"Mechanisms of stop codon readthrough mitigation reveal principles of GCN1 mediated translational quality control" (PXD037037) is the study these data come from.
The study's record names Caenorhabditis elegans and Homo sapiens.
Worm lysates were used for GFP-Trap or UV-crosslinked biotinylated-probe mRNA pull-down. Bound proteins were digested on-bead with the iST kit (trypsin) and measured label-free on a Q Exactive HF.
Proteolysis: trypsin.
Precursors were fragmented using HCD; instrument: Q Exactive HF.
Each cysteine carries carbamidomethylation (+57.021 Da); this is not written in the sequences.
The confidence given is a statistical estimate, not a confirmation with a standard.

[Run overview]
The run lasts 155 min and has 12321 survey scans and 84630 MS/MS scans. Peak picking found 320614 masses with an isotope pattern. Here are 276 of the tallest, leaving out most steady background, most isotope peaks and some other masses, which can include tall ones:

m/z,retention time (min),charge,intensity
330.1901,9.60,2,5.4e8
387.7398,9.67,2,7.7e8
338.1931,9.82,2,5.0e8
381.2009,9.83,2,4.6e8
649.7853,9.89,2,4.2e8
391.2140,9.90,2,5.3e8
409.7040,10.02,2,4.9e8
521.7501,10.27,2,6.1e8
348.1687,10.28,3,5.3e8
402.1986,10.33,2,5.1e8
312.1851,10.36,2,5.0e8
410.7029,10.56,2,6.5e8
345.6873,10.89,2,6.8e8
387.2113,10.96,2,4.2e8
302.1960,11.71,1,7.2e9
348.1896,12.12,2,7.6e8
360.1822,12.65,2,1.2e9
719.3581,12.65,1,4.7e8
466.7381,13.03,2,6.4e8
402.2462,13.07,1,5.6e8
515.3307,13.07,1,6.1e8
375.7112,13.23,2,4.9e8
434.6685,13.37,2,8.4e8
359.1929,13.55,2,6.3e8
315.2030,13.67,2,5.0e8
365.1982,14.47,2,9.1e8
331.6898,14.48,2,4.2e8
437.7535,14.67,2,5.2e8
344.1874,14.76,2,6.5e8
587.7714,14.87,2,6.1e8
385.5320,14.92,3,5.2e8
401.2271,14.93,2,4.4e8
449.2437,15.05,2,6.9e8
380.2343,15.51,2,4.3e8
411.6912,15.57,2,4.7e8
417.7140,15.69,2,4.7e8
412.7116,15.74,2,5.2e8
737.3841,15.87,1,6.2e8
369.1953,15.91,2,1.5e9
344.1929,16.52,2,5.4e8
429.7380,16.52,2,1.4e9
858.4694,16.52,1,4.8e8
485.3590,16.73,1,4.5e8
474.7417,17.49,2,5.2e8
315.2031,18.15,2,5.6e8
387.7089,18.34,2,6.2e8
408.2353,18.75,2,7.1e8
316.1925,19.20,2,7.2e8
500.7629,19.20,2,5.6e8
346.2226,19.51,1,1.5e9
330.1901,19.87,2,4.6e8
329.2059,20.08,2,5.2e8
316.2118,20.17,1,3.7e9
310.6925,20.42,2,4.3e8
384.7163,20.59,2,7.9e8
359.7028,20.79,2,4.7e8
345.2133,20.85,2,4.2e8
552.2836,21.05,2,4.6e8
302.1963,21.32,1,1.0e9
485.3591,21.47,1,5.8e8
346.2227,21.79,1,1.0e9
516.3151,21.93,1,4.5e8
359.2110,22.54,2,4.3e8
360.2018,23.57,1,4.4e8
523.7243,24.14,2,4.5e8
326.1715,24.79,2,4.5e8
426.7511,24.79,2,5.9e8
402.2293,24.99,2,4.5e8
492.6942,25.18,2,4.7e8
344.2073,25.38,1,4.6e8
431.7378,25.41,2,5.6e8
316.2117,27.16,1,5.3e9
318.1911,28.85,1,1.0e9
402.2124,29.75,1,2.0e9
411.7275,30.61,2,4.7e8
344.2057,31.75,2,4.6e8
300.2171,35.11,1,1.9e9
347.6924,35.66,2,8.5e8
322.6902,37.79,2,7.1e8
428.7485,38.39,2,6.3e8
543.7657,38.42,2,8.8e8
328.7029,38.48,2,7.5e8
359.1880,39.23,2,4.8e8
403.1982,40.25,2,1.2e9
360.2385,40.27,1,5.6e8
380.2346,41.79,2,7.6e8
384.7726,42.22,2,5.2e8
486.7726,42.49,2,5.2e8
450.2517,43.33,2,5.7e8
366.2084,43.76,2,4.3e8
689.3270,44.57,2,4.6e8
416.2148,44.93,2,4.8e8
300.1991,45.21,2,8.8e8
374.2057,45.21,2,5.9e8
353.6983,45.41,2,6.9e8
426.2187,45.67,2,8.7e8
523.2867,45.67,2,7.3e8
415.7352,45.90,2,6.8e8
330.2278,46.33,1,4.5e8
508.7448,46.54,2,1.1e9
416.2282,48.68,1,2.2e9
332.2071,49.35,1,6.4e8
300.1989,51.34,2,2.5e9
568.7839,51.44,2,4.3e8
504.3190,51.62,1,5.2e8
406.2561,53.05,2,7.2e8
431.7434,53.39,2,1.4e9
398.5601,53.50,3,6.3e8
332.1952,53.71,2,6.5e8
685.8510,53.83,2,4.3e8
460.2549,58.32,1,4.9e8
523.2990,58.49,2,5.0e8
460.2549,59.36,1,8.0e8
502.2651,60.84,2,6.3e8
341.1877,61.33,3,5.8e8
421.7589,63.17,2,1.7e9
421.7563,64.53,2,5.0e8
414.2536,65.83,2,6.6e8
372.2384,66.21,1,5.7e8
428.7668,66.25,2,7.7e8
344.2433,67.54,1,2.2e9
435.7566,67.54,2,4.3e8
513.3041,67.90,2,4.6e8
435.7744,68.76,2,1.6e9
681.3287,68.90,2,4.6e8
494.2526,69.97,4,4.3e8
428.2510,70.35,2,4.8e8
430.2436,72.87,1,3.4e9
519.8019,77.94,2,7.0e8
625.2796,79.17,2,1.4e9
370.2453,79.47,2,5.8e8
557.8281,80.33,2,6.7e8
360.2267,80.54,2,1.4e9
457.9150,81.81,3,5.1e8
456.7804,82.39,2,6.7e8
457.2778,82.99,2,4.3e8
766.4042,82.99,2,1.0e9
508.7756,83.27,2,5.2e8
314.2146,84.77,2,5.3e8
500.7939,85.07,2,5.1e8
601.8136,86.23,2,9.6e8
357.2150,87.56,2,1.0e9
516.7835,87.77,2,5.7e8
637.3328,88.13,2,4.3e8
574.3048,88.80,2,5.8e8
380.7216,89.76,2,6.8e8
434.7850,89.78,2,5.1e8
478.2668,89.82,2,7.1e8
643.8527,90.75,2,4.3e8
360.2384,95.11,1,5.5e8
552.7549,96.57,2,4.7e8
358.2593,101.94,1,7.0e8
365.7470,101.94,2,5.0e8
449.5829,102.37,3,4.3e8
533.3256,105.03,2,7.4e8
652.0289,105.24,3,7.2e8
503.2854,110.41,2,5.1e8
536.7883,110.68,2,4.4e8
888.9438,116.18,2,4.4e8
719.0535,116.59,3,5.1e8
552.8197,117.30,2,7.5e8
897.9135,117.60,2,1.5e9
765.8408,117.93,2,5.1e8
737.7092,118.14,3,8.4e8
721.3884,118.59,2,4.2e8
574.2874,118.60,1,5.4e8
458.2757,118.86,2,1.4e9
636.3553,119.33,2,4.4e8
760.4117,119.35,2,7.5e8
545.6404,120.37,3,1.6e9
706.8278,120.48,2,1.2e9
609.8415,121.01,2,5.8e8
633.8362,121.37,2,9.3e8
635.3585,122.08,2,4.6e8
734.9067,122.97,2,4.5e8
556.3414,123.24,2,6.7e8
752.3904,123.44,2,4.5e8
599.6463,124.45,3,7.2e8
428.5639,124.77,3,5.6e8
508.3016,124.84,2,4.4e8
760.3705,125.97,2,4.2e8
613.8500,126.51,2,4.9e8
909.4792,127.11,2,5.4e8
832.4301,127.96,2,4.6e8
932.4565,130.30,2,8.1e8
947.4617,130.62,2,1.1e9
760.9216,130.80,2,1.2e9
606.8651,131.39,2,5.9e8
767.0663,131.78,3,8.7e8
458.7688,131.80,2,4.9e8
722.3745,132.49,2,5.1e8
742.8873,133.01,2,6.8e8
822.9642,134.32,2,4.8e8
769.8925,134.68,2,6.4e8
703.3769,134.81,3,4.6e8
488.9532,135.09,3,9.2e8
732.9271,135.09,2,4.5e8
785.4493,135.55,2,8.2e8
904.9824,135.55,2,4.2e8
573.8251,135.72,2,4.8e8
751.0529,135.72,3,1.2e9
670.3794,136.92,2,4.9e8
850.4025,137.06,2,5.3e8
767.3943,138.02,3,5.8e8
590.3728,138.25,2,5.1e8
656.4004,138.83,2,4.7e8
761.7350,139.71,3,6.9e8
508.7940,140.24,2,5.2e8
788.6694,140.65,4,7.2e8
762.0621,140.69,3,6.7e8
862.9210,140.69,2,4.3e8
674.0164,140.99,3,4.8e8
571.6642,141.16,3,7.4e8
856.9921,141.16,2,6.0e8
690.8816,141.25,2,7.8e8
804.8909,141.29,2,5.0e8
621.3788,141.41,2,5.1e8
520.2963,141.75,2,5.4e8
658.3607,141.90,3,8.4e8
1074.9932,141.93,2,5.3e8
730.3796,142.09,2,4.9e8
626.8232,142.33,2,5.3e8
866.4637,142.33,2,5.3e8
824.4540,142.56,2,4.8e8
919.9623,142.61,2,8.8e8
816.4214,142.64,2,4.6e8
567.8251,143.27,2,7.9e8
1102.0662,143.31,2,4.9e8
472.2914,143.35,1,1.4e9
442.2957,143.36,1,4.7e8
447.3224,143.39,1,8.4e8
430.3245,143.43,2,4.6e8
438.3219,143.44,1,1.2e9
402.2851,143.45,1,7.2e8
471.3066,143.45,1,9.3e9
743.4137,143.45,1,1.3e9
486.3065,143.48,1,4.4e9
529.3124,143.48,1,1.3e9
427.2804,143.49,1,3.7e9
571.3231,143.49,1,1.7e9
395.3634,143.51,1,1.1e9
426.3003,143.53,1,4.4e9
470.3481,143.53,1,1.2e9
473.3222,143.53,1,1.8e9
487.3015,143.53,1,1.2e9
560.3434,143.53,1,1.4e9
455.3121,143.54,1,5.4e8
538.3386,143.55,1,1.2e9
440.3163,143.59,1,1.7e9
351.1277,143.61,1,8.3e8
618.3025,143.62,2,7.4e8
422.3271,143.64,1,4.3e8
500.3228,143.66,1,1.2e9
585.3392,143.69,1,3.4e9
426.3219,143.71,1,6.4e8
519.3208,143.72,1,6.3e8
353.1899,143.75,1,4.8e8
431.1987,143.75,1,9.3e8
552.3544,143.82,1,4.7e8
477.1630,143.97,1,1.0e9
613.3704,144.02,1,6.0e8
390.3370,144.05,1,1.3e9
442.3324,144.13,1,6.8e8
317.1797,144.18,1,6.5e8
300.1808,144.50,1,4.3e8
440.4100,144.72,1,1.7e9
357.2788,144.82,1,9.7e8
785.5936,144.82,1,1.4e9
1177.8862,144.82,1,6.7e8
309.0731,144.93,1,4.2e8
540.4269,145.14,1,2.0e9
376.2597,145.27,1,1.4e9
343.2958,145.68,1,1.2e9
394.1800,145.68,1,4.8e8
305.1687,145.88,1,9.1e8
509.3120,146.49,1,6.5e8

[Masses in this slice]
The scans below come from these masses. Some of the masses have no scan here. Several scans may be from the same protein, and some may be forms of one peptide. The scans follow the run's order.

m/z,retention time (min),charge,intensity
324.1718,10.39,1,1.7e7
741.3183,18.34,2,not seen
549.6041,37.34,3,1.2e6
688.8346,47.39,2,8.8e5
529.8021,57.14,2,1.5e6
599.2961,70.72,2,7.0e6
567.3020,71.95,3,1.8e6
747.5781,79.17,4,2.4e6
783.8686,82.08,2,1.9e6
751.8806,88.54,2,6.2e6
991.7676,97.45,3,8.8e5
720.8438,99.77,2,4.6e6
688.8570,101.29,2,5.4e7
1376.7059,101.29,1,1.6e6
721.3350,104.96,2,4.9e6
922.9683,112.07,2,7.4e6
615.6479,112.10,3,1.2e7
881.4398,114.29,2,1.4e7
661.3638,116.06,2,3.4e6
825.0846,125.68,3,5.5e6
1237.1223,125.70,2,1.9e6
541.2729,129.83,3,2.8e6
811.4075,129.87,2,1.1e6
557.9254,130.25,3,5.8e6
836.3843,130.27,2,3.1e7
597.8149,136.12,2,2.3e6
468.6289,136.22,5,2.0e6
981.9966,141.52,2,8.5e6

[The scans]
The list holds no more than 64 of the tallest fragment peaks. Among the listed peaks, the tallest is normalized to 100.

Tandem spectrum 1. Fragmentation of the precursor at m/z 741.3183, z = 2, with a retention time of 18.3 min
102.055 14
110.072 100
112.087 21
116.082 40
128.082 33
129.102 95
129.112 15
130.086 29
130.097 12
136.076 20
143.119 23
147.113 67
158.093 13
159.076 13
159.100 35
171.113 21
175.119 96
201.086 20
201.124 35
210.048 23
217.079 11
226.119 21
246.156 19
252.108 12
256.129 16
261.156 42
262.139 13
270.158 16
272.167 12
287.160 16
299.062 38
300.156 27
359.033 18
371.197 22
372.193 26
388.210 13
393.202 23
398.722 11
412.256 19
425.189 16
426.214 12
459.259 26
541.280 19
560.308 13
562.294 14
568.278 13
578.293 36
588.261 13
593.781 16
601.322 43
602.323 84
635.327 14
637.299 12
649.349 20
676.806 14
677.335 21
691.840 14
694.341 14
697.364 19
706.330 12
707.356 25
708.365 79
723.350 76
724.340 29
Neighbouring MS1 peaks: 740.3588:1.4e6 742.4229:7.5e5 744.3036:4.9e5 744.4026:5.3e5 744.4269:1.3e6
Top candidate: no peptide assigned

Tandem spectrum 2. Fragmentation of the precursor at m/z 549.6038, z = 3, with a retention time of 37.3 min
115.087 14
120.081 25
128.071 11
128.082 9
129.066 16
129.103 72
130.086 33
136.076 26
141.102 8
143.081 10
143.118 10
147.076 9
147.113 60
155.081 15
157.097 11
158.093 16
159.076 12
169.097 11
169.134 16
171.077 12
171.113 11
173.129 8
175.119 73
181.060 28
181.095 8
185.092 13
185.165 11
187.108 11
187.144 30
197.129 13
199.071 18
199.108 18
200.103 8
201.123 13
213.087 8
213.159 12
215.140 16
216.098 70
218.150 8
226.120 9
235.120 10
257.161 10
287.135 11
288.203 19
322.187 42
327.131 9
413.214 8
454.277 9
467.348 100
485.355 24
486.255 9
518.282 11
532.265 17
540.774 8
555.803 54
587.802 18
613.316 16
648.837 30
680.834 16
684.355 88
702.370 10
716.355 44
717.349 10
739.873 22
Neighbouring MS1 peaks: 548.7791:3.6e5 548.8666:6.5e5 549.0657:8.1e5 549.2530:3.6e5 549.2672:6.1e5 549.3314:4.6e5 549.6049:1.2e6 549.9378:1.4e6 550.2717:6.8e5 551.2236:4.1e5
Top candidate: SQAADERGNLSPVM[Oxidation]R
Estimated probability: 0.70
Other possibilities: anything else (prob. 0.30)
Matched peaks:
* 175.119 = y1 +R
* 587.802 = y10^2
* 680.834 = y12^2 +AD
* 716.355 = y13^2 +A
* 216.098 = b2 +SQ
* 287.135 = b3 +A
* 158.093 = y1-17
* 454.277 = y4-64
* 555.803 = y10-64^2
* 648.837 = y12-64^2
* 684.355 = y13-64^2
* 199.071 = b2-17

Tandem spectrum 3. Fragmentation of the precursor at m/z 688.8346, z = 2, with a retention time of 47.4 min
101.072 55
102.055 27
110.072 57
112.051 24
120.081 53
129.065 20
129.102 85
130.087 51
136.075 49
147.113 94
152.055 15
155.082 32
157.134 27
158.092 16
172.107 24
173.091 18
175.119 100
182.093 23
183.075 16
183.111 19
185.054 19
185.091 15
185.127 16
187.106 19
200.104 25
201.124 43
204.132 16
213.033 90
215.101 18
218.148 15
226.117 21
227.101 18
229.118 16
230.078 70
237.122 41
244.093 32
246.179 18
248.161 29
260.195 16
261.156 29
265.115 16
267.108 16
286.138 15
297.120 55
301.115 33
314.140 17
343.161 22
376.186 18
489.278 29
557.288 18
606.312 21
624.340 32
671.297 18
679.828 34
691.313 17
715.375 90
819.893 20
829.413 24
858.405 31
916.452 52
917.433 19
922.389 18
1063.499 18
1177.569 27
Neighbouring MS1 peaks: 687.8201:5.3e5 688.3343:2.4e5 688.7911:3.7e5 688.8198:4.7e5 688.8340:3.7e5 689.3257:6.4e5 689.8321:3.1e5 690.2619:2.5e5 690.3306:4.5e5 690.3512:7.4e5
Top candidate: QANFSNPESVQR
Estimated probability: 0.99
Matched peaks:
* 175.119 = y1 +R
* 489.278 = y4 +SVQ
* 715.375 = y6 +PE
* 829.413 = y7 +N
* 916.452 = y8 +S
* 1177.569 = y10 +NF
* 200.104 = b2 +QA
* 158.092 = y1-17
* 182.093 = b2-18
* 183.075 = b2-17
* 297.120 = b3-17
* 101.072 = a1
* 172.107 = a2
* 679.828 = prec-18^2
* 102.055 = imm(E)
* 120.081 = imm(F)

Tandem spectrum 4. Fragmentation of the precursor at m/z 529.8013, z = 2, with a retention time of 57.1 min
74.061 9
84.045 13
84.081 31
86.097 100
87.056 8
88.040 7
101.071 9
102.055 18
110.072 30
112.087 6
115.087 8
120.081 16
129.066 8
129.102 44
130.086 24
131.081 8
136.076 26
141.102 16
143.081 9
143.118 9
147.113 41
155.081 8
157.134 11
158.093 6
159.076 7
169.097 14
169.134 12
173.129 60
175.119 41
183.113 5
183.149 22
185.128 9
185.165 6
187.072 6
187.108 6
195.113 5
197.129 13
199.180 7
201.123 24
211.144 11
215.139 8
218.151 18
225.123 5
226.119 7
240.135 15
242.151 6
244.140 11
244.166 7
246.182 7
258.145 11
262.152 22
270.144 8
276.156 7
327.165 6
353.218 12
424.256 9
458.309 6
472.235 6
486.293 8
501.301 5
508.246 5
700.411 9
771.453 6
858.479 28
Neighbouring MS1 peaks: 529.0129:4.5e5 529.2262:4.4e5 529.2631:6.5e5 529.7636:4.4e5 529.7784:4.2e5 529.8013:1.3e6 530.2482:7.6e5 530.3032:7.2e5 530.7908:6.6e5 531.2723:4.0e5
Top candidate: SLSANQALVR
Estimated probability: 0.99
Matched peaks:
* 175.119 = y1 +R
* 458.309 = y4 +ALV
* 700.411 = y6 +NQ
* 771.453 = y7 +A
* 858.479 = y8 +S
* 201.123 = b2 +SL
* 158.093 = y1-17
* 183.113 = b2-18
* 270.144 = b3-18
* 173.129 = a2
* 84.045 = imm(Q-17)
* 86.097 = imm(L/I)
* 87.056 = imm(N)
* 101.071 = imm(Q)
* 112.087 = imm(R-17)

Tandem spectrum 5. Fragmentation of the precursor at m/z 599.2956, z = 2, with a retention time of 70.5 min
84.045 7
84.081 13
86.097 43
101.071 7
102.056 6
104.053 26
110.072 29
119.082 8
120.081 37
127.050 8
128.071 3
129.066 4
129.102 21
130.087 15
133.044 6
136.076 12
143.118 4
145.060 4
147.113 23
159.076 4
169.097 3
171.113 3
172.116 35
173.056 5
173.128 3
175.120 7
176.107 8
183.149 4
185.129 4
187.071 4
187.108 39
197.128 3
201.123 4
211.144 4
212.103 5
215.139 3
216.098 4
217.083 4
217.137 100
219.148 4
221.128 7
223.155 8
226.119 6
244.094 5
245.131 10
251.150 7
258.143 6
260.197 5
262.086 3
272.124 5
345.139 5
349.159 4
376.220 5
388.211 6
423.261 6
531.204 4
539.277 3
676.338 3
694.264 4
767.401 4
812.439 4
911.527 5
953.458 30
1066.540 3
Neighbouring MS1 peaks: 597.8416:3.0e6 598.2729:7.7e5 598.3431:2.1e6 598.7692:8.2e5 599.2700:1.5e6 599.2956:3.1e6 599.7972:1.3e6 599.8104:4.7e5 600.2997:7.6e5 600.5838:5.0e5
Top candidate: MIGETNEYIK
Estimated probability: 0.99
Matched peaks:
* 147.113 = y1 +K
* 260.197 = y2 +I
* 423.261 = y3 +Y
* 767.401 = y6 +TNE
* 953.458 = y8 +GE
* 1066.540 = y9 +I
* 245.131 = b2 +MI
* 129.102 = y1-18
* 130.087 = y1-17
* 217.137 = a2
* 143.118 = int IG-28
* 159.076 = int GE-28
* 171.113 = int IG
* 187.071 = int GE
* 216.098 = int TN
* 244.094 = int NE
* 345.139 = int ETN
* 84.045 = imm(E-18)
* 84.081 = imm(K-17)
* 86.097 = imm(L/I)
* 102.056 = imm(E)
* 104.053 = imm(M)
* 136.076 = imm(Y)

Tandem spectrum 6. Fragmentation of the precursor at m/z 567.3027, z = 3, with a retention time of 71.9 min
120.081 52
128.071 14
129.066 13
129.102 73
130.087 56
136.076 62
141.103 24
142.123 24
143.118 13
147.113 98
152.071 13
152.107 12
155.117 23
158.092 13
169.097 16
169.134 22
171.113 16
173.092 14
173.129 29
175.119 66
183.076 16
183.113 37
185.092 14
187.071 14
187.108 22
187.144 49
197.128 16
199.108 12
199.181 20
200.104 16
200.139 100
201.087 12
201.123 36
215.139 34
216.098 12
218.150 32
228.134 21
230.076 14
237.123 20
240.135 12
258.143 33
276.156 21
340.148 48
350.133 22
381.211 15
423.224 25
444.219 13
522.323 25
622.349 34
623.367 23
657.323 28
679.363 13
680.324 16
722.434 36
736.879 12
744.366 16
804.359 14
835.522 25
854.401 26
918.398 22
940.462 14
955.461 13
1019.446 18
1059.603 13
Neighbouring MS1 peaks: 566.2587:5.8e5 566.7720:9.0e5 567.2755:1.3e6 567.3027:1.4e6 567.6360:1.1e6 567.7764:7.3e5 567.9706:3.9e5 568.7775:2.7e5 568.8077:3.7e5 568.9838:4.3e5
Top candidate: NIDNPSSHLVTPHIR
Estimated probability: 0.99
Matched peaks:
* 175.119 = y1 +R
* 522.323 = y4 +PHI
* 623.367 = y5 +T
* 722.434 = y6 +V
* 835.522 = y7 +L
* 1059.603 = y9 +SH
* 622.349 = y11^2 +PS
* 679.363 = y12^2 +N
* 736.879 = y13^2 +D
* 228.134 = b2 +NI
* 158.092 = y1-17
* 200.139 = a2

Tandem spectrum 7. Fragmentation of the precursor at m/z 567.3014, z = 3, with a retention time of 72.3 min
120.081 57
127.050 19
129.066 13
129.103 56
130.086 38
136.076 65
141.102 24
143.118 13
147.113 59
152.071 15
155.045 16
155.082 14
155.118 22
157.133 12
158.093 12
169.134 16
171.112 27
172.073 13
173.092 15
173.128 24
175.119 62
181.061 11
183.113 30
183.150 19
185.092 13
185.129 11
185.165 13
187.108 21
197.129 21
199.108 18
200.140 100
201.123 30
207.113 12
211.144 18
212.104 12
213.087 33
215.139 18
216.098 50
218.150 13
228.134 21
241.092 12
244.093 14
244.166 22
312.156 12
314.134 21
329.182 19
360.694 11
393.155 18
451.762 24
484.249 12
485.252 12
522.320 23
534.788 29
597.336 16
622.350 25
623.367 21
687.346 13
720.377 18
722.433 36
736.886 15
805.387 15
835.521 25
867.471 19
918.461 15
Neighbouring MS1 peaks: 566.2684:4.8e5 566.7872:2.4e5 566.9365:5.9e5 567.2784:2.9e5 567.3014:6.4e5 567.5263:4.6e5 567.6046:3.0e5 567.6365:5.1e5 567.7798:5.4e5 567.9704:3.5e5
The same precursor as scan 6 and at about the same time. Recurring here: that scan's b2, y1, y4, y5, y6, y7, y11^2 and y13^2.
Top candidate: NIDNPSSHLVTPHIR
Estimated probability: 0.99
Matched peaks:
* 175.119 = y1 +R
* 522.320 = y4 +PHI
* 623.367 = y5 +T
* 722.433 = y6 +V
* 835.521 = y7 +L
* 622.350 = y11^2
* 736.886 = y13^2 +DN
* 228.134 = b2 +NI
* 158.093 = y1-17
* 200.140 = a2

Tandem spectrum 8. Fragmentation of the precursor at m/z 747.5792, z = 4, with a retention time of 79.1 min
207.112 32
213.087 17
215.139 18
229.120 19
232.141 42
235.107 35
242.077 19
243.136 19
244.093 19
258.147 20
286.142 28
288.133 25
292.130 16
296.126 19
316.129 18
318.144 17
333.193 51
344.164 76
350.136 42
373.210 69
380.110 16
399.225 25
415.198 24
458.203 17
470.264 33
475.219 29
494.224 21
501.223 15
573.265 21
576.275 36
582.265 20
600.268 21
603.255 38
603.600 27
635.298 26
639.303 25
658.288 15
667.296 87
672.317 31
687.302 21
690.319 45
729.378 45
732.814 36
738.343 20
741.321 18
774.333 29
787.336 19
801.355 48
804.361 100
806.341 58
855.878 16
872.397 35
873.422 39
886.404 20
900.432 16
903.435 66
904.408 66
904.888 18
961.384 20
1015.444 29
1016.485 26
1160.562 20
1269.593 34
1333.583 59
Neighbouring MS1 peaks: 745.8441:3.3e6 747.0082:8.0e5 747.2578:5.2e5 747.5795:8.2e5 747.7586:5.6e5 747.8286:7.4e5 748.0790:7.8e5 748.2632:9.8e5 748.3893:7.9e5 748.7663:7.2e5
Top candidate: TSFGTPTTENGSPVM[Oxidation]MPDM[Oxidation]TPHHEPEK
Estimated probability: 0.80
Other possibilities: TSFGTPTTENGSPVMM[Oxidation]PDM[Oxidation]TPHHEPEK (prob. 0.05)
Matched peaks under the best match:
* 373.210 = y3 +PEK
* 639.303 = y5 +HE
* 873.422 = y7 +PH
* 1333.583 = y11
* 667.296 = y11^2
* 732.814 = y12^2 +M
* 806.341 = y13^2 +M[Oxidation]
* 855.878 = y14^2 +V
* 904.408 = y15^2 +P
* 603.255 = y15^3
* 494.224 = b5
* 258.147 = y2-18
* 1269.593 = y11-64
* 635.298 = y11-64^2
* 658.288 = y11-18^2
* 774.333 = y13-64^2
* 872.397 = y15-64^2
* 318.144 = b3-18
* 573.265 = b6-18
* 292.130 = int SFG
* 344.164 = int PVM[Oxidation]
* 501.223 = int PHHE

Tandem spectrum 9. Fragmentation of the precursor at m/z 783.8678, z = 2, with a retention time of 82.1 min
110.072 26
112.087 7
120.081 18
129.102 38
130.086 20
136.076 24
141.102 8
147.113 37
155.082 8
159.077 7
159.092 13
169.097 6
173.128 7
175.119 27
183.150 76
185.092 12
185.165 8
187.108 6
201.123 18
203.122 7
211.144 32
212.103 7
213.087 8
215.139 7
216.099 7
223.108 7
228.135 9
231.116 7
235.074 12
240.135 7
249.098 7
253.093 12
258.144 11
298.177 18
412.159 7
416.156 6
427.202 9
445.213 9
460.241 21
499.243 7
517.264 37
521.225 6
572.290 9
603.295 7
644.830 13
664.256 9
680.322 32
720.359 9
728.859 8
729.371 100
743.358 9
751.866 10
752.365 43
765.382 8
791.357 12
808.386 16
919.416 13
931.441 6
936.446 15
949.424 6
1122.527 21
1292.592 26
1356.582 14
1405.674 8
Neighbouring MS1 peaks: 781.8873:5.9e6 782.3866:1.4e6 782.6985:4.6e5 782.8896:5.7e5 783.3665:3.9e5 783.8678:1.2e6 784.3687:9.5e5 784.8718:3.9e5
Top candidate: PLSM[Oxidation]WQQYGPSEK
Estimated probability: 0.99
Matched peaks:
* 147.113 = y1 +K
* 460.241 = y4 +PSE
* 517.264 = y5 +G
* 680.322 = y6 +Y
* 808.386 = y7 +Q
* 936.446 = y8 +Q
* 1122.527 = y9 +W
* 1356.582 = y11 +SM[Oxidation]
* 211.144 = b2 +PL
* 298.177 = b3 +S
* 445.213 = b4 +M[Oxidation]
* 129.102 = y1-18
* 130.086 = y1-17
* 258.144 = y2-18
* 791.357 = y7-17
* 919.416 = y8-17
* 1292.592 = y11-64
* 1405.674 = y12-64
* 427.202 = b4-18
* 183.150 = a2
* 751.866 = prec-64^2
* 155.082 = int GP
* 173.128 = int LS-28
* 185.092 = int PS
* 201.123 = int LS
* 235.074 = int SM[Oxidation]
* 136.076 = imm(Y)
* 159.092 = imm(W)

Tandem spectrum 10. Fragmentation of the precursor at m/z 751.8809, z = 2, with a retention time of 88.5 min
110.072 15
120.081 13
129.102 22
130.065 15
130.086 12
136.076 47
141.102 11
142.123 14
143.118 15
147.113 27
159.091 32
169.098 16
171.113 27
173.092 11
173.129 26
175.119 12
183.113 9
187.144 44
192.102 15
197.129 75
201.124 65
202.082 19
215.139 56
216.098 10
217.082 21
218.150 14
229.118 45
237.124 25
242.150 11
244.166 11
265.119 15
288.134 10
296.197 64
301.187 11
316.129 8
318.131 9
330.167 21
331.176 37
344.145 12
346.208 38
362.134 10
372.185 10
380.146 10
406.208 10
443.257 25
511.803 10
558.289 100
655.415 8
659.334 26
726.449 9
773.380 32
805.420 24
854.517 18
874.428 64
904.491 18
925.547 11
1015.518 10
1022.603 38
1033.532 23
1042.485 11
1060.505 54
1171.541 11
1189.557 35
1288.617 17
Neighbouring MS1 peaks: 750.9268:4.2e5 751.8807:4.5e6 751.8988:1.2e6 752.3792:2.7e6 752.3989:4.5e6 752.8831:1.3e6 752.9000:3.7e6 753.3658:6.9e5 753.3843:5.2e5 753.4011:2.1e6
Top candidate: ITVEWTNTPDGAAK
Estimated probability: 0.99
Matched peaks:
* 147.113 = y1 +K
* 218.150 = y2 +A
* 346.208 = y4 +GA
* 558.289 = y6 +PD
* 659.334 = y7 +T
* 773.380 = y8 +N
* 874.428 = y9 +T
* 1060.505 = y10 +W
* 1189.557 = y11 +E
* 1288.617 = y12 +V
* 215.139 = b2 +IT
* 129.102 = y1-18
* 130.086 = y1-17
* 201.124 = y2-17
* 1171.541 = y11-18
* 197.129 = b2-18
* 296.197 = b3-18
* 187.144 = a2
* 216.098 = int TN
* 229.118 = int VE
* 288.134 = int WT
* 316.129 = int EW
* 330.167 = int TVE
* 159.091 = imm(W)

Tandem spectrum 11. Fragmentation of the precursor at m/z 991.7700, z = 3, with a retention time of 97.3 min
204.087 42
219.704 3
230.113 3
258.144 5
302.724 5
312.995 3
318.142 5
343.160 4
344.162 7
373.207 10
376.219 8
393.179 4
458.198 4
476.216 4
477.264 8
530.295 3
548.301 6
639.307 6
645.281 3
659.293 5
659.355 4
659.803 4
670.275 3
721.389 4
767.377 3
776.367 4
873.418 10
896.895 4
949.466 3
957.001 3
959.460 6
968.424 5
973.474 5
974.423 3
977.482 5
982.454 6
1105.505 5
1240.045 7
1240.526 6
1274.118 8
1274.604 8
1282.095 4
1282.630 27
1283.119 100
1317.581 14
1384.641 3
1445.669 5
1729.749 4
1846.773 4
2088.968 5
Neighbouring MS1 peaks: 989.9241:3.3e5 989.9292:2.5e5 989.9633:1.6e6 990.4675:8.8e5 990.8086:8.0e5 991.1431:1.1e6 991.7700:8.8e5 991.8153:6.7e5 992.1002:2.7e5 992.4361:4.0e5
Top candidate: TSFGTPTTEN[Deamidated]GSPVM[Oxidation]MPDMTPHHEPEK picked at isotope +1
Estimated probability: 0.75
Other possibilities: TSFGTPTTENGSPVMM[Oxidation]PDMTPHHEPEK picked at isotope +2 (prob. 0.05); TSFGTPTTENGSPVM[Oxidation]MPDMTPHHEPEK picked at isotope +2 (prob. 0.05)
Matched peaks under the best match:
* 373.207 = y3 +PEK
* 639.307 = y5 +HE
* 776.367 = y6 +H
* 873.418 = y7 +P
* 1105.505 = y9 +MT
* 1317.581 = y11 +PD
* 659.293 = y11^2
* 968.424 = y17^2
* 1240.045 = y22^2
* 393.179 = b4
* 258.144 = y2-18
* 318.142 = b3-18
* 476.216 = b5-18
* 344.162 = int PVM[Oxidation]

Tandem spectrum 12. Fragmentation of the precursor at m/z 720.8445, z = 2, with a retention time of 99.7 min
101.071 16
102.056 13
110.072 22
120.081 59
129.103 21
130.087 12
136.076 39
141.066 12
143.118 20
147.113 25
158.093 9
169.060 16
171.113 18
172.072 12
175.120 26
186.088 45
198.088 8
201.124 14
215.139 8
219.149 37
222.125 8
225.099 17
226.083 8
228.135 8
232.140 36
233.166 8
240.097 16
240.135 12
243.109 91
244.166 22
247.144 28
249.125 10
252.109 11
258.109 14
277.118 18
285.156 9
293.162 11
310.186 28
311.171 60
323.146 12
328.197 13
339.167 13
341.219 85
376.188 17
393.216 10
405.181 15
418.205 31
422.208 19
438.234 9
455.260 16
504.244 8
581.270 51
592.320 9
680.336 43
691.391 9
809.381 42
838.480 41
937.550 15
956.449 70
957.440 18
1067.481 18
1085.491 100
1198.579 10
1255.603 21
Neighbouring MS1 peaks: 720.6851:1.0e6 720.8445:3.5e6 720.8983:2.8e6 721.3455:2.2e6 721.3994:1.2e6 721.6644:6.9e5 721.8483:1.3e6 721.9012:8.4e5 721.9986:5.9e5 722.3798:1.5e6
Top candidate: ANGIEFEVYGEGR
Estimated probability: 0.99
Matched peaks:
* 175.120 = y1 +R
* 232.140 = y2 +G
* 418.205 = y4 +GE
* 581.270 = y5 +Y
* 680.336 = y6 +V
* 809.381 = y7 +E
* 956.449 = y8 +F
* 1085.491 = y9 +E
* 1198.579 = y10 +I
* 1255.603 = y11 +G
* 186.088 = b2 +AN
* 243.109 = b3 +G
* 1067.481 = y9-18
* 169.060 = b2-17
* 225.099 = b3-18
* 226.083 = b3-17
* 339.167 = b4-17
* 158.093 = a2
* 143.118 = int GI-28
* 171.113 = int GI
* 172.072 = int NG
* 249.125 = int EF-28
* 277.118 = int EF
* 285.156 = int NGI
* 102.056 = imm(E)
* 120.081 = imm(F)
* 136.076 = imm(Y)
Apparently also in the isolation window: VFEQVGGGLVNPPK, charge 2, m/z 720.90; its peaks: y1 147.113, y2 244.166, b2 247.144, y3 341.219, b3 376.188, y4 455.260, b4 504.244, y9 838.480, y10 937.550

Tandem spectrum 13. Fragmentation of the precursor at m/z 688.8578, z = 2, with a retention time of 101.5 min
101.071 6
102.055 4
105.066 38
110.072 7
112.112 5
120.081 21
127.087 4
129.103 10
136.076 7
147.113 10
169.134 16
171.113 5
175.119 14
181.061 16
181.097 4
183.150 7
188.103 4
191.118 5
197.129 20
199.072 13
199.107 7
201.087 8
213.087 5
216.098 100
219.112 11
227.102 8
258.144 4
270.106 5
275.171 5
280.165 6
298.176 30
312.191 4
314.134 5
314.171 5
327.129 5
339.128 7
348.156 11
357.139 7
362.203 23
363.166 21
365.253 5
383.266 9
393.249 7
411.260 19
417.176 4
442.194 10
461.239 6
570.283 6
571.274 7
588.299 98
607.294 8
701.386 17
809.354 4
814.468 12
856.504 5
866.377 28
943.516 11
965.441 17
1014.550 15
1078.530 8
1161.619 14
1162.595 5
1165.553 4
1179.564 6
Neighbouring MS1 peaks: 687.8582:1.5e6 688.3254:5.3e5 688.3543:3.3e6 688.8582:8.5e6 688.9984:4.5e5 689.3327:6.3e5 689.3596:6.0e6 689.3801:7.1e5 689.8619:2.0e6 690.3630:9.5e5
Top candidate: SQFAELLPESQK
Estimated probability: 0.99
Matched peaks:
* 147.113 = y1 +K
* 275.171 = y2 +Q
* 362.203 = y3 +S
* 588.299 = y5 +PE
* 701.386 = y6 +L
* 814.468 = y7 +L
* 943.516 = y8 +E
* 1014.550 = y9 +A
* 1161.619 = y10 +F
* 216.098 = b2 +SQ
* 363.166 = b3 +F
* 129.103 = y1-18
* 258.144 = y2-17
* 570.283 = y5-18
* 571.274 = y5-17
* 199.072 = b2-17
* 417.176 = b4-17
* 188.103 = a2
* 191.118 = int FA-28
* 199.107 = int PE-28
* 201.087 = int AE
* 219.112 = int FA
* 227.102 = int PE
* 314.134 = int PES
* 314.171 = int AEL
* 348.156 = int FAE
* 442.194 = int PESQ
* 461.239 = int FAEL
* 101.071 = imm(Q)
* 102.055 = imm(E)
* 120.081 = imm(F)

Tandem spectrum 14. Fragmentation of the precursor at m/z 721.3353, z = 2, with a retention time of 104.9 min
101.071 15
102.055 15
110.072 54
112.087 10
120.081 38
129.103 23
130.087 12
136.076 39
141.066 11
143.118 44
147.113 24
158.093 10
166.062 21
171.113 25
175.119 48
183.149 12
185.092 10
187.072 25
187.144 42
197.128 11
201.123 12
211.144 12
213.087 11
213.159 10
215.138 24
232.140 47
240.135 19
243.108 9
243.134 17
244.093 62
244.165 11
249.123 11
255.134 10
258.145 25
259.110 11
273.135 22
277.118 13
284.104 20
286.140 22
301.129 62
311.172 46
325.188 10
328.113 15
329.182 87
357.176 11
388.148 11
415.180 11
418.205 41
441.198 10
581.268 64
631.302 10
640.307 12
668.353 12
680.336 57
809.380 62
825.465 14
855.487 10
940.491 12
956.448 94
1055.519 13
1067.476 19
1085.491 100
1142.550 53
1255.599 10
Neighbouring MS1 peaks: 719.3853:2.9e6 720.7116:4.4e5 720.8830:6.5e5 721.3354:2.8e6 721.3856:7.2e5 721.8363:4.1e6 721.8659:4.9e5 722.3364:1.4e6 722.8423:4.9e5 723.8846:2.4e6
Relative to scan 12, the neutral mass is about 0.98 Da heavier. Recurring here: scan 12's y2, y4, y5, y6, y7, y8, y9 and y11. Shifted by that mass: that scan's b2 to 187.072, b3 to 244.093.
Top candidate: AN[Deamidated]GIEFEVYGEGR
Estimated probability: 0.98
Matched peaks:
* 175.119 = y1 +R
* 232.140 = y2 +G
* 418.205 = y4 +GE
* 581.268 = y5 +Y
* 680.336 = y6 +V
* 809.380 = y7 +E
* 956.448 = y8 +F
* 1085.491 = y9 +E
* 1255.599 = y11 +GI
* 187.072 = b2 +AN[Deamidated]
* 244.093 = b3 +G
* 357.176 = b4 +I
* 158.093 = y1-17
* 1067.476 = y9-18
* 329.182 = a4
* 143.118 = int GI-28
* 171.113 = int GI
* 215.138 = int IE-28
* 243.134 = int IE
* 249.123 = int EF-28
* 259.110 = int EF-18
* 277.118 = int EF
* 286.140 = int N[Deamidated]GI
* 415.180 = int N[Deamidated]GIE
* 102.055 = imm(E)
* 112.087 = imm(R-17)
* 120.081 = imm(F)
* 136.076 = imm(Y)

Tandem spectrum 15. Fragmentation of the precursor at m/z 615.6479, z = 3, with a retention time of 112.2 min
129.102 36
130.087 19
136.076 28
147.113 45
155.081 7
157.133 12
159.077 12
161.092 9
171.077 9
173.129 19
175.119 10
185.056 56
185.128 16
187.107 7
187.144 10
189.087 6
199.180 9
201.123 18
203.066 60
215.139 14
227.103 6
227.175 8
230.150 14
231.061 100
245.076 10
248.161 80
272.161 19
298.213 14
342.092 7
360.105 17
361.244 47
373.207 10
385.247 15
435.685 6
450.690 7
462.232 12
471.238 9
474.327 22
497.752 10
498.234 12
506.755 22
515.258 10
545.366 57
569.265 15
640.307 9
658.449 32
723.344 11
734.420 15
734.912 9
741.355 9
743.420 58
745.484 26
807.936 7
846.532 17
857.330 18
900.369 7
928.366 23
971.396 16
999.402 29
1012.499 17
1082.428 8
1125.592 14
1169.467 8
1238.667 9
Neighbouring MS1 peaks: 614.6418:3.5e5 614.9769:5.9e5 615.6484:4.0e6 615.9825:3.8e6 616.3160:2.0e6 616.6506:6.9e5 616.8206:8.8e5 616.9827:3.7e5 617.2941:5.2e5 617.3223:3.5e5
Top candidate: DDEPERDAATSLAIITK
Estimated probability: 0.99
Matched peaks:
* 147.113 = y1 +K
* 248.161 = y2 +T
* 361.244 = y3 +I
* 474.327 = y4 +I
* 545.366 = y5 +A
* 658.449 = y6 +L
* 745.484 = y7 +S
* 846.532 = y8 +T
* 743.420 = y14^2
* 807.936 = y15^2 +E
* 231.061 = b2 +DD
* 360.105 = b3 +E
* 857.330 = b7
* 928.366 = b8 +A
* 999.402 = b9 +A
* 129.102 = y1-18
* 130.087 = y1-17
* 230.150 = y2-18
* 734.420 = y14-18^2
* 734.912 = y14-17^2
* 342.092 = b3-18
* 1082.428 = b10-18
* 1169.467 = b11-18
* 203.066 = a2
* 900.369 = a8
* 157.133 = int LA-28
* 161.092 = int TS-28
* 171.077 = int TS-18
* 173.129 = int SL-28
* 185.128 = int LA
* 187.144 = int IT-28
* 189.087 = int TS
* 199.180 = int II-28
* 201.123 = int SL
* 215.139 = int IT
* 227.103 = int EP
* 227.175 = int II
* 245.076 = int DE
* 272.161 = int SLA
* 298.213 = int LAI
* 373.207 = int ATSL
* 385.247 = int SLAI
* 498.234 = int PERD
* 569.265 = int PERDA
* 640.307 = int PERDAA

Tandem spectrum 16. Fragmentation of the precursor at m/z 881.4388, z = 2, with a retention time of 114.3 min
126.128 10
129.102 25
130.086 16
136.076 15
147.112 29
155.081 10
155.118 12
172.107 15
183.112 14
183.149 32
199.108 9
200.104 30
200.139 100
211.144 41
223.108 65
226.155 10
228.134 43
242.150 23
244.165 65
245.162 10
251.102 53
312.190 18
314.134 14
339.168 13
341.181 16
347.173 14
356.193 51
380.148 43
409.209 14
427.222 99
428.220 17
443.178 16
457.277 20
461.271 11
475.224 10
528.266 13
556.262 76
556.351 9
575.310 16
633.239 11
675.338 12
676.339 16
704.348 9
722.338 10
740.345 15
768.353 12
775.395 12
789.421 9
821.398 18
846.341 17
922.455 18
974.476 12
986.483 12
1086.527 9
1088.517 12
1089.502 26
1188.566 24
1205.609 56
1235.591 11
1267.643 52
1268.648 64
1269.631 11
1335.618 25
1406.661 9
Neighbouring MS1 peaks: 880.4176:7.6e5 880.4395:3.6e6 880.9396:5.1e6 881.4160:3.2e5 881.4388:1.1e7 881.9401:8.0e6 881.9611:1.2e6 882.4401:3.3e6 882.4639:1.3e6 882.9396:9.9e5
Top candidate: NIQAFVDSTDDVNVPK
Estimated probability: 0.99
Matched peaks:
* 147.112 = y1 +K
* 244.165 = y2 +P
* 457.277 = y4 +NV
* 556.351 = y5 +V
* 974.476 = y9
* 1089.502 = y10 +D
* 1188.566 = y11 +V
* 1335.618 = y12 +F
* 1406.661 = y13 +A
* 228.134 = b2 +NI
* 356.193 = b3 +Q
* 427.222 = b4 +A
* 129.102 = y1-18
* 130.086 = y1-17
* 226.155 = y2-18
* 339.168 = b3-17
* 200.139 = a2
* 347.173 = int QAF

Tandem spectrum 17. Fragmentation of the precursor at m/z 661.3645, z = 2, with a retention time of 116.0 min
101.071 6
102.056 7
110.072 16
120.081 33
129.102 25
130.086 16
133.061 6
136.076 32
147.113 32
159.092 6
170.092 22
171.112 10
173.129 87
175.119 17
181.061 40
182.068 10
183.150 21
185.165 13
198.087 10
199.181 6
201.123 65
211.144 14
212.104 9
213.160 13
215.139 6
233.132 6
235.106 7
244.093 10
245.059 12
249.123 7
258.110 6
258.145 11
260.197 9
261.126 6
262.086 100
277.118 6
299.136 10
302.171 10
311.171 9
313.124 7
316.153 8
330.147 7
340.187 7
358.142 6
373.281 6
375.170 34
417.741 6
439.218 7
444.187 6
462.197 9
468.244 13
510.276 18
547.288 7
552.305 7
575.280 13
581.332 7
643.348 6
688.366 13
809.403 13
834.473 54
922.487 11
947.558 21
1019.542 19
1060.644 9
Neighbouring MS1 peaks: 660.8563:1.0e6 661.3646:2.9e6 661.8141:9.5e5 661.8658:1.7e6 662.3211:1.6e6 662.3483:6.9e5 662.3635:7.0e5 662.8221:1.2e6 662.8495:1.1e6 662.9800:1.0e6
Top candidate: NM[Oxidation]ILPNSYLLK
Estimated probability: 0.99
Matched peaks:
* 147.113 = y1 +K
* 260.197 = y2 +L
* 373.281 = y3 +L
* 834.473 = y7
* 417.741 = y7^2
* 947.558 = y8 +L
* 1060.644 = y9 +I
* 262.086 = b2 +NM[Oxidation]
* 375.170 = b3 +I
* 129.102 = y1-18
* 130.086 = y1-17
* 198.087 = b2-64
* 245.059 = b2-17
* 311.171 = b3-64
* 358.142 = b3-17
* 299.136 = int PNS
* 462.197 = int PNSY
* 575.280 = int PNSYL
* 688.366 = int PNSYLL
* 136.076 = imm(Y)

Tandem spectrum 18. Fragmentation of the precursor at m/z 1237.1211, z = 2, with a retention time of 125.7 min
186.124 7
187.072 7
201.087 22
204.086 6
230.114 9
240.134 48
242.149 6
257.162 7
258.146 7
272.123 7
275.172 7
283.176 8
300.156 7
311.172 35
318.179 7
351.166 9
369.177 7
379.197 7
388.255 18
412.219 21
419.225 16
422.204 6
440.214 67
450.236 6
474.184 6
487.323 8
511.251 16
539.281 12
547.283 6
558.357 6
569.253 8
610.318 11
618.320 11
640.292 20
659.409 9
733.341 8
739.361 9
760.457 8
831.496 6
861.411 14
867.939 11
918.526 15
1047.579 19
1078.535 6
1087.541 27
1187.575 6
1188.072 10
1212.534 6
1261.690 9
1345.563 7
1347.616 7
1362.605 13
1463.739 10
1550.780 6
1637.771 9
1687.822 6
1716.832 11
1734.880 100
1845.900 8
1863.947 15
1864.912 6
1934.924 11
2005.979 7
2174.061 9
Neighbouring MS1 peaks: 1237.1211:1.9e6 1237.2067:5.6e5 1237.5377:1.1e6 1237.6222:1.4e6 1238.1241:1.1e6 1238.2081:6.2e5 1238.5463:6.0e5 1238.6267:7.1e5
Top candidate: EAVPAAAEPSSSDTIESATTAVLQK
Estimated probability: 0.99
Matched peaks:
* 275.172 = y2 +QK
* 388.255 = y3 +L
* 487.323 = y4 +V
* 558.357 = y5 +A
* 659.409 = y6 +T
* 760.457 = y7 +T
* 831.496 = y8 +A
* 918.526 = y9 +S
* 1047.579 = y10 +E
* 1261.690 = y12 +TI
* 1463.739 = y14 +SD
* 1550.780 = y15 +S
* 1734.880 = y17 +PS
* 867.939 = y17^2
* 1863.947 = y18 +E
* 1934.924 = y19 +A
* 2005.979 = y20 +A
* 2174.061 = y22 +PA
* 1087.541 = y22^2
* 201.087 = b2 +EA
* 300.156 = b3 +V
* 539.281 = b6 +PAA
* 610.318 = b7 +A
* 739.361 = b8 +E
* 1212.534 = b13
* 257.162 = y2-18
* 258.146 = y2-17
* 1716.832 = y17-18
* 1845.900 = y18-18
* 1078.535 = y22-18^2
* 379.197 = b4-18
* 450.236 = b5-18
* 240.134 = int PAA
* 242.149 = int LQ
* 272.123 = int AAE
* 311.172 = int PAAA
* 369.177 = int AAEP
* 440.214 = int PAAAE
* 474.184 = int PSSSD

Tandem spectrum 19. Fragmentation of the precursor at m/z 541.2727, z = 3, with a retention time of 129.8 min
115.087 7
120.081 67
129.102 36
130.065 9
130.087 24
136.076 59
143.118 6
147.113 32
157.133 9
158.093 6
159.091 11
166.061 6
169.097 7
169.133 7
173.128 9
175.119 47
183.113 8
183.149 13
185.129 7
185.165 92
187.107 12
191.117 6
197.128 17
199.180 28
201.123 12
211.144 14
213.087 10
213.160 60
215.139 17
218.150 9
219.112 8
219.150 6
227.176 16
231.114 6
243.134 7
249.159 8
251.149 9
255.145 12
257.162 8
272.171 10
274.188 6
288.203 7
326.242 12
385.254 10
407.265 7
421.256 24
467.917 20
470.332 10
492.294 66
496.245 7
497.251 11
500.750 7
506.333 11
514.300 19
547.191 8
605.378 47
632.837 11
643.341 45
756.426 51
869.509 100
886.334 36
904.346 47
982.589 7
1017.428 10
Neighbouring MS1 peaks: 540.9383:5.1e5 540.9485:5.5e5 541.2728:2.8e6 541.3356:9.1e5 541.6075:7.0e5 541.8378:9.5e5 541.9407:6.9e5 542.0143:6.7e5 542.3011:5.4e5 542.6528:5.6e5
Top candidate: ELDRCDDILAFVR
Estimated probability: 0.99
Matched peaks:
* 175.119 = y1 +R
* 274.188 = y2 +V
* 421.256 = y3 +F
* 492.294 = y4 +A
* 605.378 = y5 +L
* 243.134 = b2 +EL
* 904.346 = b7
* 1017.428 = b8 +I
* 158.093 = y1-17
* 257.162 = y2-17
* 886.334 = b7-18
* 215.139 = a2
* 547.191 = int DRCD
* 120.081 = imm(F)
Apparently also in the isolation window: VILLEELPR, charge 2, m/z 541.34; its peaks: b2 213.160, y2 272.171, b3 326.242, y3 385.254, y4 514.300, y5 643.341, y6 756.426, y7 869.509, y8 982.589

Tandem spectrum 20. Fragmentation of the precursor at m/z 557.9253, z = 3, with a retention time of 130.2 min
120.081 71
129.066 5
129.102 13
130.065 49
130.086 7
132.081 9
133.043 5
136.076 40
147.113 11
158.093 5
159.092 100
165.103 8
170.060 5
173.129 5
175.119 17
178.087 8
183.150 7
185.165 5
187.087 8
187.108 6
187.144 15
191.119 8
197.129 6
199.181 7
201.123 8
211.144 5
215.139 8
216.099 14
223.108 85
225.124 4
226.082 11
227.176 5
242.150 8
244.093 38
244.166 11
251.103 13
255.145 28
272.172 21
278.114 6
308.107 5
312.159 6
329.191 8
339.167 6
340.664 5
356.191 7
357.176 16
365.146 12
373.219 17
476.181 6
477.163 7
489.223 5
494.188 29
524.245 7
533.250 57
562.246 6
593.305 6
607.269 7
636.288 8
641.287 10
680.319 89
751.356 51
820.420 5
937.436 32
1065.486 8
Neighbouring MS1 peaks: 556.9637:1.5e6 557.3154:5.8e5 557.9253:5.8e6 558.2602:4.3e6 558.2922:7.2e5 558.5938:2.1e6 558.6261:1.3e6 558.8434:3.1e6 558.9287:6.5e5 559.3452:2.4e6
Top candidate: SYNEIQWAFCTPR
Estimated probability: 0.99
Matched peaks:
* 175.119 = y1 +R
* 272.172 = y2 +P
* 373.219 = y3 +T
* 533.250 = y4 +C
* 680.319 = y5 +F
* 340.664 = y5^2
* 751.356 = y6 +A
* 937.436 = y7 +W
* 1065.486 = y8 +Q
* 251.103 = b2 +SY
* 365.146 = b3 +N
* 494.188 = b4 +E
* 607.269 = b5 +I
* 158.093 = y1-17
* 255.145 = y2-17
* 356.191 = y3-17
* 524.245 = y8-18^2
* 476.181 = b4-18
* 477.163 = b4-17
* 223.108 = a2
* 216.099 = int NE-28
* 226.082 = int NE-18
* 242.150 = int IQ
* 244.093 = int NE
* 278.114 = int YN
* 308.107 = int FC
* 339.167 = int NEI-18
* 357.176 = int NEI
* 120.081 = imm(F)
* 133.043 = imm(C(cam))
* 136.076 = imm(Y)
* 159.092 = imm(W)

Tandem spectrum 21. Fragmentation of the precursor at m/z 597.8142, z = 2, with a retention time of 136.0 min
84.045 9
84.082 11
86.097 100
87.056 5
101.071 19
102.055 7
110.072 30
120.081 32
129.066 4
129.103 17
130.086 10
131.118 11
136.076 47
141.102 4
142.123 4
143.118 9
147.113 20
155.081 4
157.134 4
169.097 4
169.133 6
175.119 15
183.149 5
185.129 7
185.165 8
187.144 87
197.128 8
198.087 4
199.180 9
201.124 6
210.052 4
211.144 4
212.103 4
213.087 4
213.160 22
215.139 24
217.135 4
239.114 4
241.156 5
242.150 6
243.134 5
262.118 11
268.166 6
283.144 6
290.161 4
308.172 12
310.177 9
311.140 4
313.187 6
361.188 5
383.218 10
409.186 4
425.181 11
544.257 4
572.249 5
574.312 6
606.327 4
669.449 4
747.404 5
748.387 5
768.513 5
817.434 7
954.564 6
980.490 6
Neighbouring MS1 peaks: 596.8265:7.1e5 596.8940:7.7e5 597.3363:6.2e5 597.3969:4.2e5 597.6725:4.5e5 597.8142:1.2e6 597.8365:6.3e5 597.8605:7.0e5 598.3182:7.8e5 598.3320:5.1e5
Top candidate: TLYFNFVYK
Estimated probability: 0.98
Matched peaks:
* 147.113 = y1 +K
* 310.177 = y2 +Y
* 980.490 = y7
* 215.139 = b2 +TL
* 129.103 = y1-18
* 130.086 = y1-17
* 197.128 = b2-18
* 187.144 = a2
* 262.118 = int FN
* 283.144 = int YF-28
* 311.140 = int YF
* 361.188 = int NFV
* 409.186 = int FNF
* 425.181 = int YFN
* 572.249 = int YFNF
* 84.082 = imm(K-17)
* 86.097 = imm(L/I)
* 87.056 = imm(N)
* 120.081 = imm(F)
* 136.076 = imm(Y)

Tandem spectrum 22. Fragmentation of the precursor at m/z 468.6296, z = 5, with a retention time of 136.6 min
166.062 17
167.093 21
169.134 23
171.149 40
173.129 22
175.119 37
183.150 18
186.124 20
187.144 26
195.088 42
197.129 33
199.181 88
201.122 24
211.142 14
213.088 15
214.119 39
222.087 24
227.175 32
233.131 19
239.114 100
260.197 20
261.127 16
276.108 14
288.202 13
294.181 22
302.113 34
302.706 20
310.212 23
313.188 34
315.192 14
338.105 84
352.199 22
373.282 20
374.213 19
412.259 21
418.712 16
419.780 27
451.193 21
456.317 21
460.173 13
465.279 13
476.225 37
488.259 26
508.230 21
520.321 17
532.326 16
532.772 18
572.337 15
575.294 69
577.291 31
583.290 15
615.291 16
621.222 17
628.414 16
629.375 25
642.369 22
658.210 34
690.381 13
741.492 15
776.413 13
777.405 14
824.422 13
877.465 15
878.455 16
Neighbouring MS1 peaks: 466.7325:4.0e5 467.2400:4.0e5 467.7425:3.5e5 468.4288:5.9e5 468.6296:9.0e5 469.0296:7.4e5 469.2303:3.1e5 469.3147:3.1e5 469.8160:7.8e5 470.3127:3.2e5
Top candidate: unidentified

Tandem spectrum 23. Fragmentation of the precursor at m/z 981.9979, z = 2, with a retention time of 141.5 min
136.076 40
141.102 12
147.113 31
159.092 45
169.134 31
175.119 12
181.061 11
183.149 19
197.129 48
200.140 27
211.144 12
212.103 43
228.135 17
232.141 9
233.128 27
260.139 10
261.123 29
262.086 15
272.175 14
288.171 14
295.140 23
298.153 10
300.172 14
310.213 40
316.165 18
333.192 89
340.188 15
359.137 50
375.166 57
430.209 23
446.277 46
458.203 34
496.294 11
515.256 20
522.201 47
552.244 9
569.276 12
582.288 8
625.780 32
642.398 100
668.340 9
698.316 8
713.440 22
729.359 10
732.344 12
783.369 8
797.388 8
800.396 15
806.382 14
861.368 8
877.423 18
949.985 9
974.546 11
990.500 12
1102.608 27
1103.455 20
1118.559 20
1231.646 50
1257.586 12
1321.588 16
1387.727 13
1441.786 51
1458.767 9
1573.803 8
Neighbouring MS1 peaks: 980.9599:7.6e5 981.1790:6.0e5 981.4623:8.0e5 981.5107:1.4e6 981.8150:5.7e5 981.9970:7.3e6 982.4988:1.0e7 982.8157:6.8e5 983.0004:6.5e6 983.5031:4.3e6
Top candidate: YPNM[Oxidation]PIEGANFAPVLWK
Estimated probability: 0.98
Matched peaks:
* 147.113 = y1 +K
* 333.192 = y2 +W
* 446.277 = y3 +L
* 642.398 = y5 +PV
* 713.440 = y6 +A
* 974.546 = y8 +NF
* 1102.608 = y10 +GA
* 1231.646 = y11 +E
* 1441.786 = y13 +PI
* 261.123 = b2 +YP
* 375.166 = b3 +N
* 522.201 = b4 +M[Oxidation]
* 732.344 = b6 +PI
* 1321.588 = b12
* 316.165 = y2-17
* 458.203 = b4-64
* 668.340 = b6-64
* 797.388 = b7-64
* 1257.586 = b12-64
* 233.128 = a2
* 169.134 = int PV-28
* 183.149 = int PI-28
* 197.129 = int PV
* 211.144 = int PI
* 212.103 = int PN
* 262.086 = int NM[Oxidation]
* 272.175 = int LW-28
* 300.172 = int LW
* 310.213 = int PVL
* 340.188 = int PIE
* 359.137 = int PNM[Oxidation]
* 430.209 = int NFAP
* 496.294 = int PVLW
* 569.276 = int PNM[Oxidation]PI
* 582.288 = int PIEGAN
* 698.316 = int PNM[Oxidation]PIE
* 136.076 = imm(Y)
* 159.092 = imm(W)

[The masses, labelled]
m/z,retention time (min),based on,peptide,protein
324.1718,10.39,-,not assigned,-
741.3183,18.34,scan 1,not assigned,-
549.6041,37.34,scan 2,SQAADERGNLSPVM[Oxidation]R (uncertain),"K11H3.3, if the peptide is right"
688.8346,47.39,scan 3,QANFSNPESVQR,sec-3
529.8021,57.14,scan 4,SLSANQALVR,EGF-like domain-containing protein (Q21884)
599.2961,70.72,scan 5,MIGETNEYIK,dct-16
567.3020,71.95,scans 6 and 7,NIDNPSSHLVTPHIR,cerk-1
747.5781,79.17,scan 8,TSFGTPTTENGSPVM[Oxidation]MPDM[Oxidation]TPHHEPEK (site uncertain),C01G6.3
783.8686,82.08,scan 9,PLSM[Oxidation]WQQYGPSEK,K11H3.3
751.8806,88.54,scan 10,ITVEWTNTPDGAAK,msp-32 (or a close relative)
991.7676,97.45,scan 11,TSFGTPTTEN[Deamidated]GSPVM[Oxidation]MPDMTPHHEPEK picked at isotope +1 (modification uncertain),C01G6.3
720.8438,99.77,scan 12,ANGIEFEVYGEGR,C01G6.3
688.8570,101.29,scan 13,SQFAELLPESQK,C01G6.3
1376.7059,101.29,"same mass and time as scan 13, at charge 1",SQFAELLPESQK,C01G6.3
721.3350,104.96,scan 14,AN[Deamidated]GIEFEVYGEGR,C01G6.3
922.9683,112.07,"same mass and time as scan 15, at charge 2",DDEPERDAATSLAIITK,dct-16
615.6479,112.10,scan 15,DDEPERDAATSLAIITK,dct-16
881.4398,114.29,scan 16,NIQAFVDSTDDVNVPK,EGF-like domain-containing protein (Q21884)
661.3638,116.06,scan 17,NM[Oxidation]ILPNSYLLK,EGF-like domain-containing protein (Q21884)
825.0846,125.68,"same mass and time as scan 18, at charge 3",EAVPAAAEPSSSDTIESATTAVLQK,Sjogren's syndrome/scleroderma autoantigen 1 (Autoantigen p27) (G5EEN7)
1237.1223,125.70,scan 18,EAVPAAAEPSSSDTIESATTAVLQK,Sjogren's syndrome/scleroderma autoantigen 1 (Autoantigen p27) (G5EEN7)
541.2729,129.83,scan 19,ELDRCDDILAFVR,sec-3
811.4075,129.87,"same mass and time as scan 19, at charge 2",ELDRCDDILAFVR,sec-3
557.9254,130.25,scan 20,SYNEIQWAFCTPR,C08A9.10
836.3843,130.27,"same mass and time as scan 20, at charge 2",SYNEIQWAFCTPR,C08A9.10
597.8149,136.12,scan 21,TLYFNFVYK,cerk-1
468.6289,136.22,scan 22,not assigned,-
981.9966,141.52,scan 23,YPNM[Oxidation]PIEGANFAPVLWK,selt-1.1

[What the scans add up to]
- Scans 3 and 19: 2 peptides of Exocyst complex component 1 (sec-3, Q20678). These scans cover residues 236-248 and 295-306 of its 848 residues.
- Scans 4, 16 and 17: 3 peptides of EGF-like domain-containing protein (CELE_R09H10.5, Q21884). These scans cover residues 695-704 and 1179-1205 of its 1621 residues.
- Scans 5 and 15: 2 peptides of DAF-16/FOXO Controlled, germline Tumor affecting (dct-16, Q9XX57). These scans cover residues 36-62 of its 90 residues.
- Scans 6, 7 and 21: 2 peptides of Ceramide kinase 1 (cerk-1, Q9TZI1). These scans cover residues 117-125 and 256-270 of its 549 residues.
- Scans 8, 11, 12, 13 and 14: 3 peptides of Lipoprotein (C01G6.3, Q17572). These scans cover residues 24-36 and 309-347 of its 387 residues.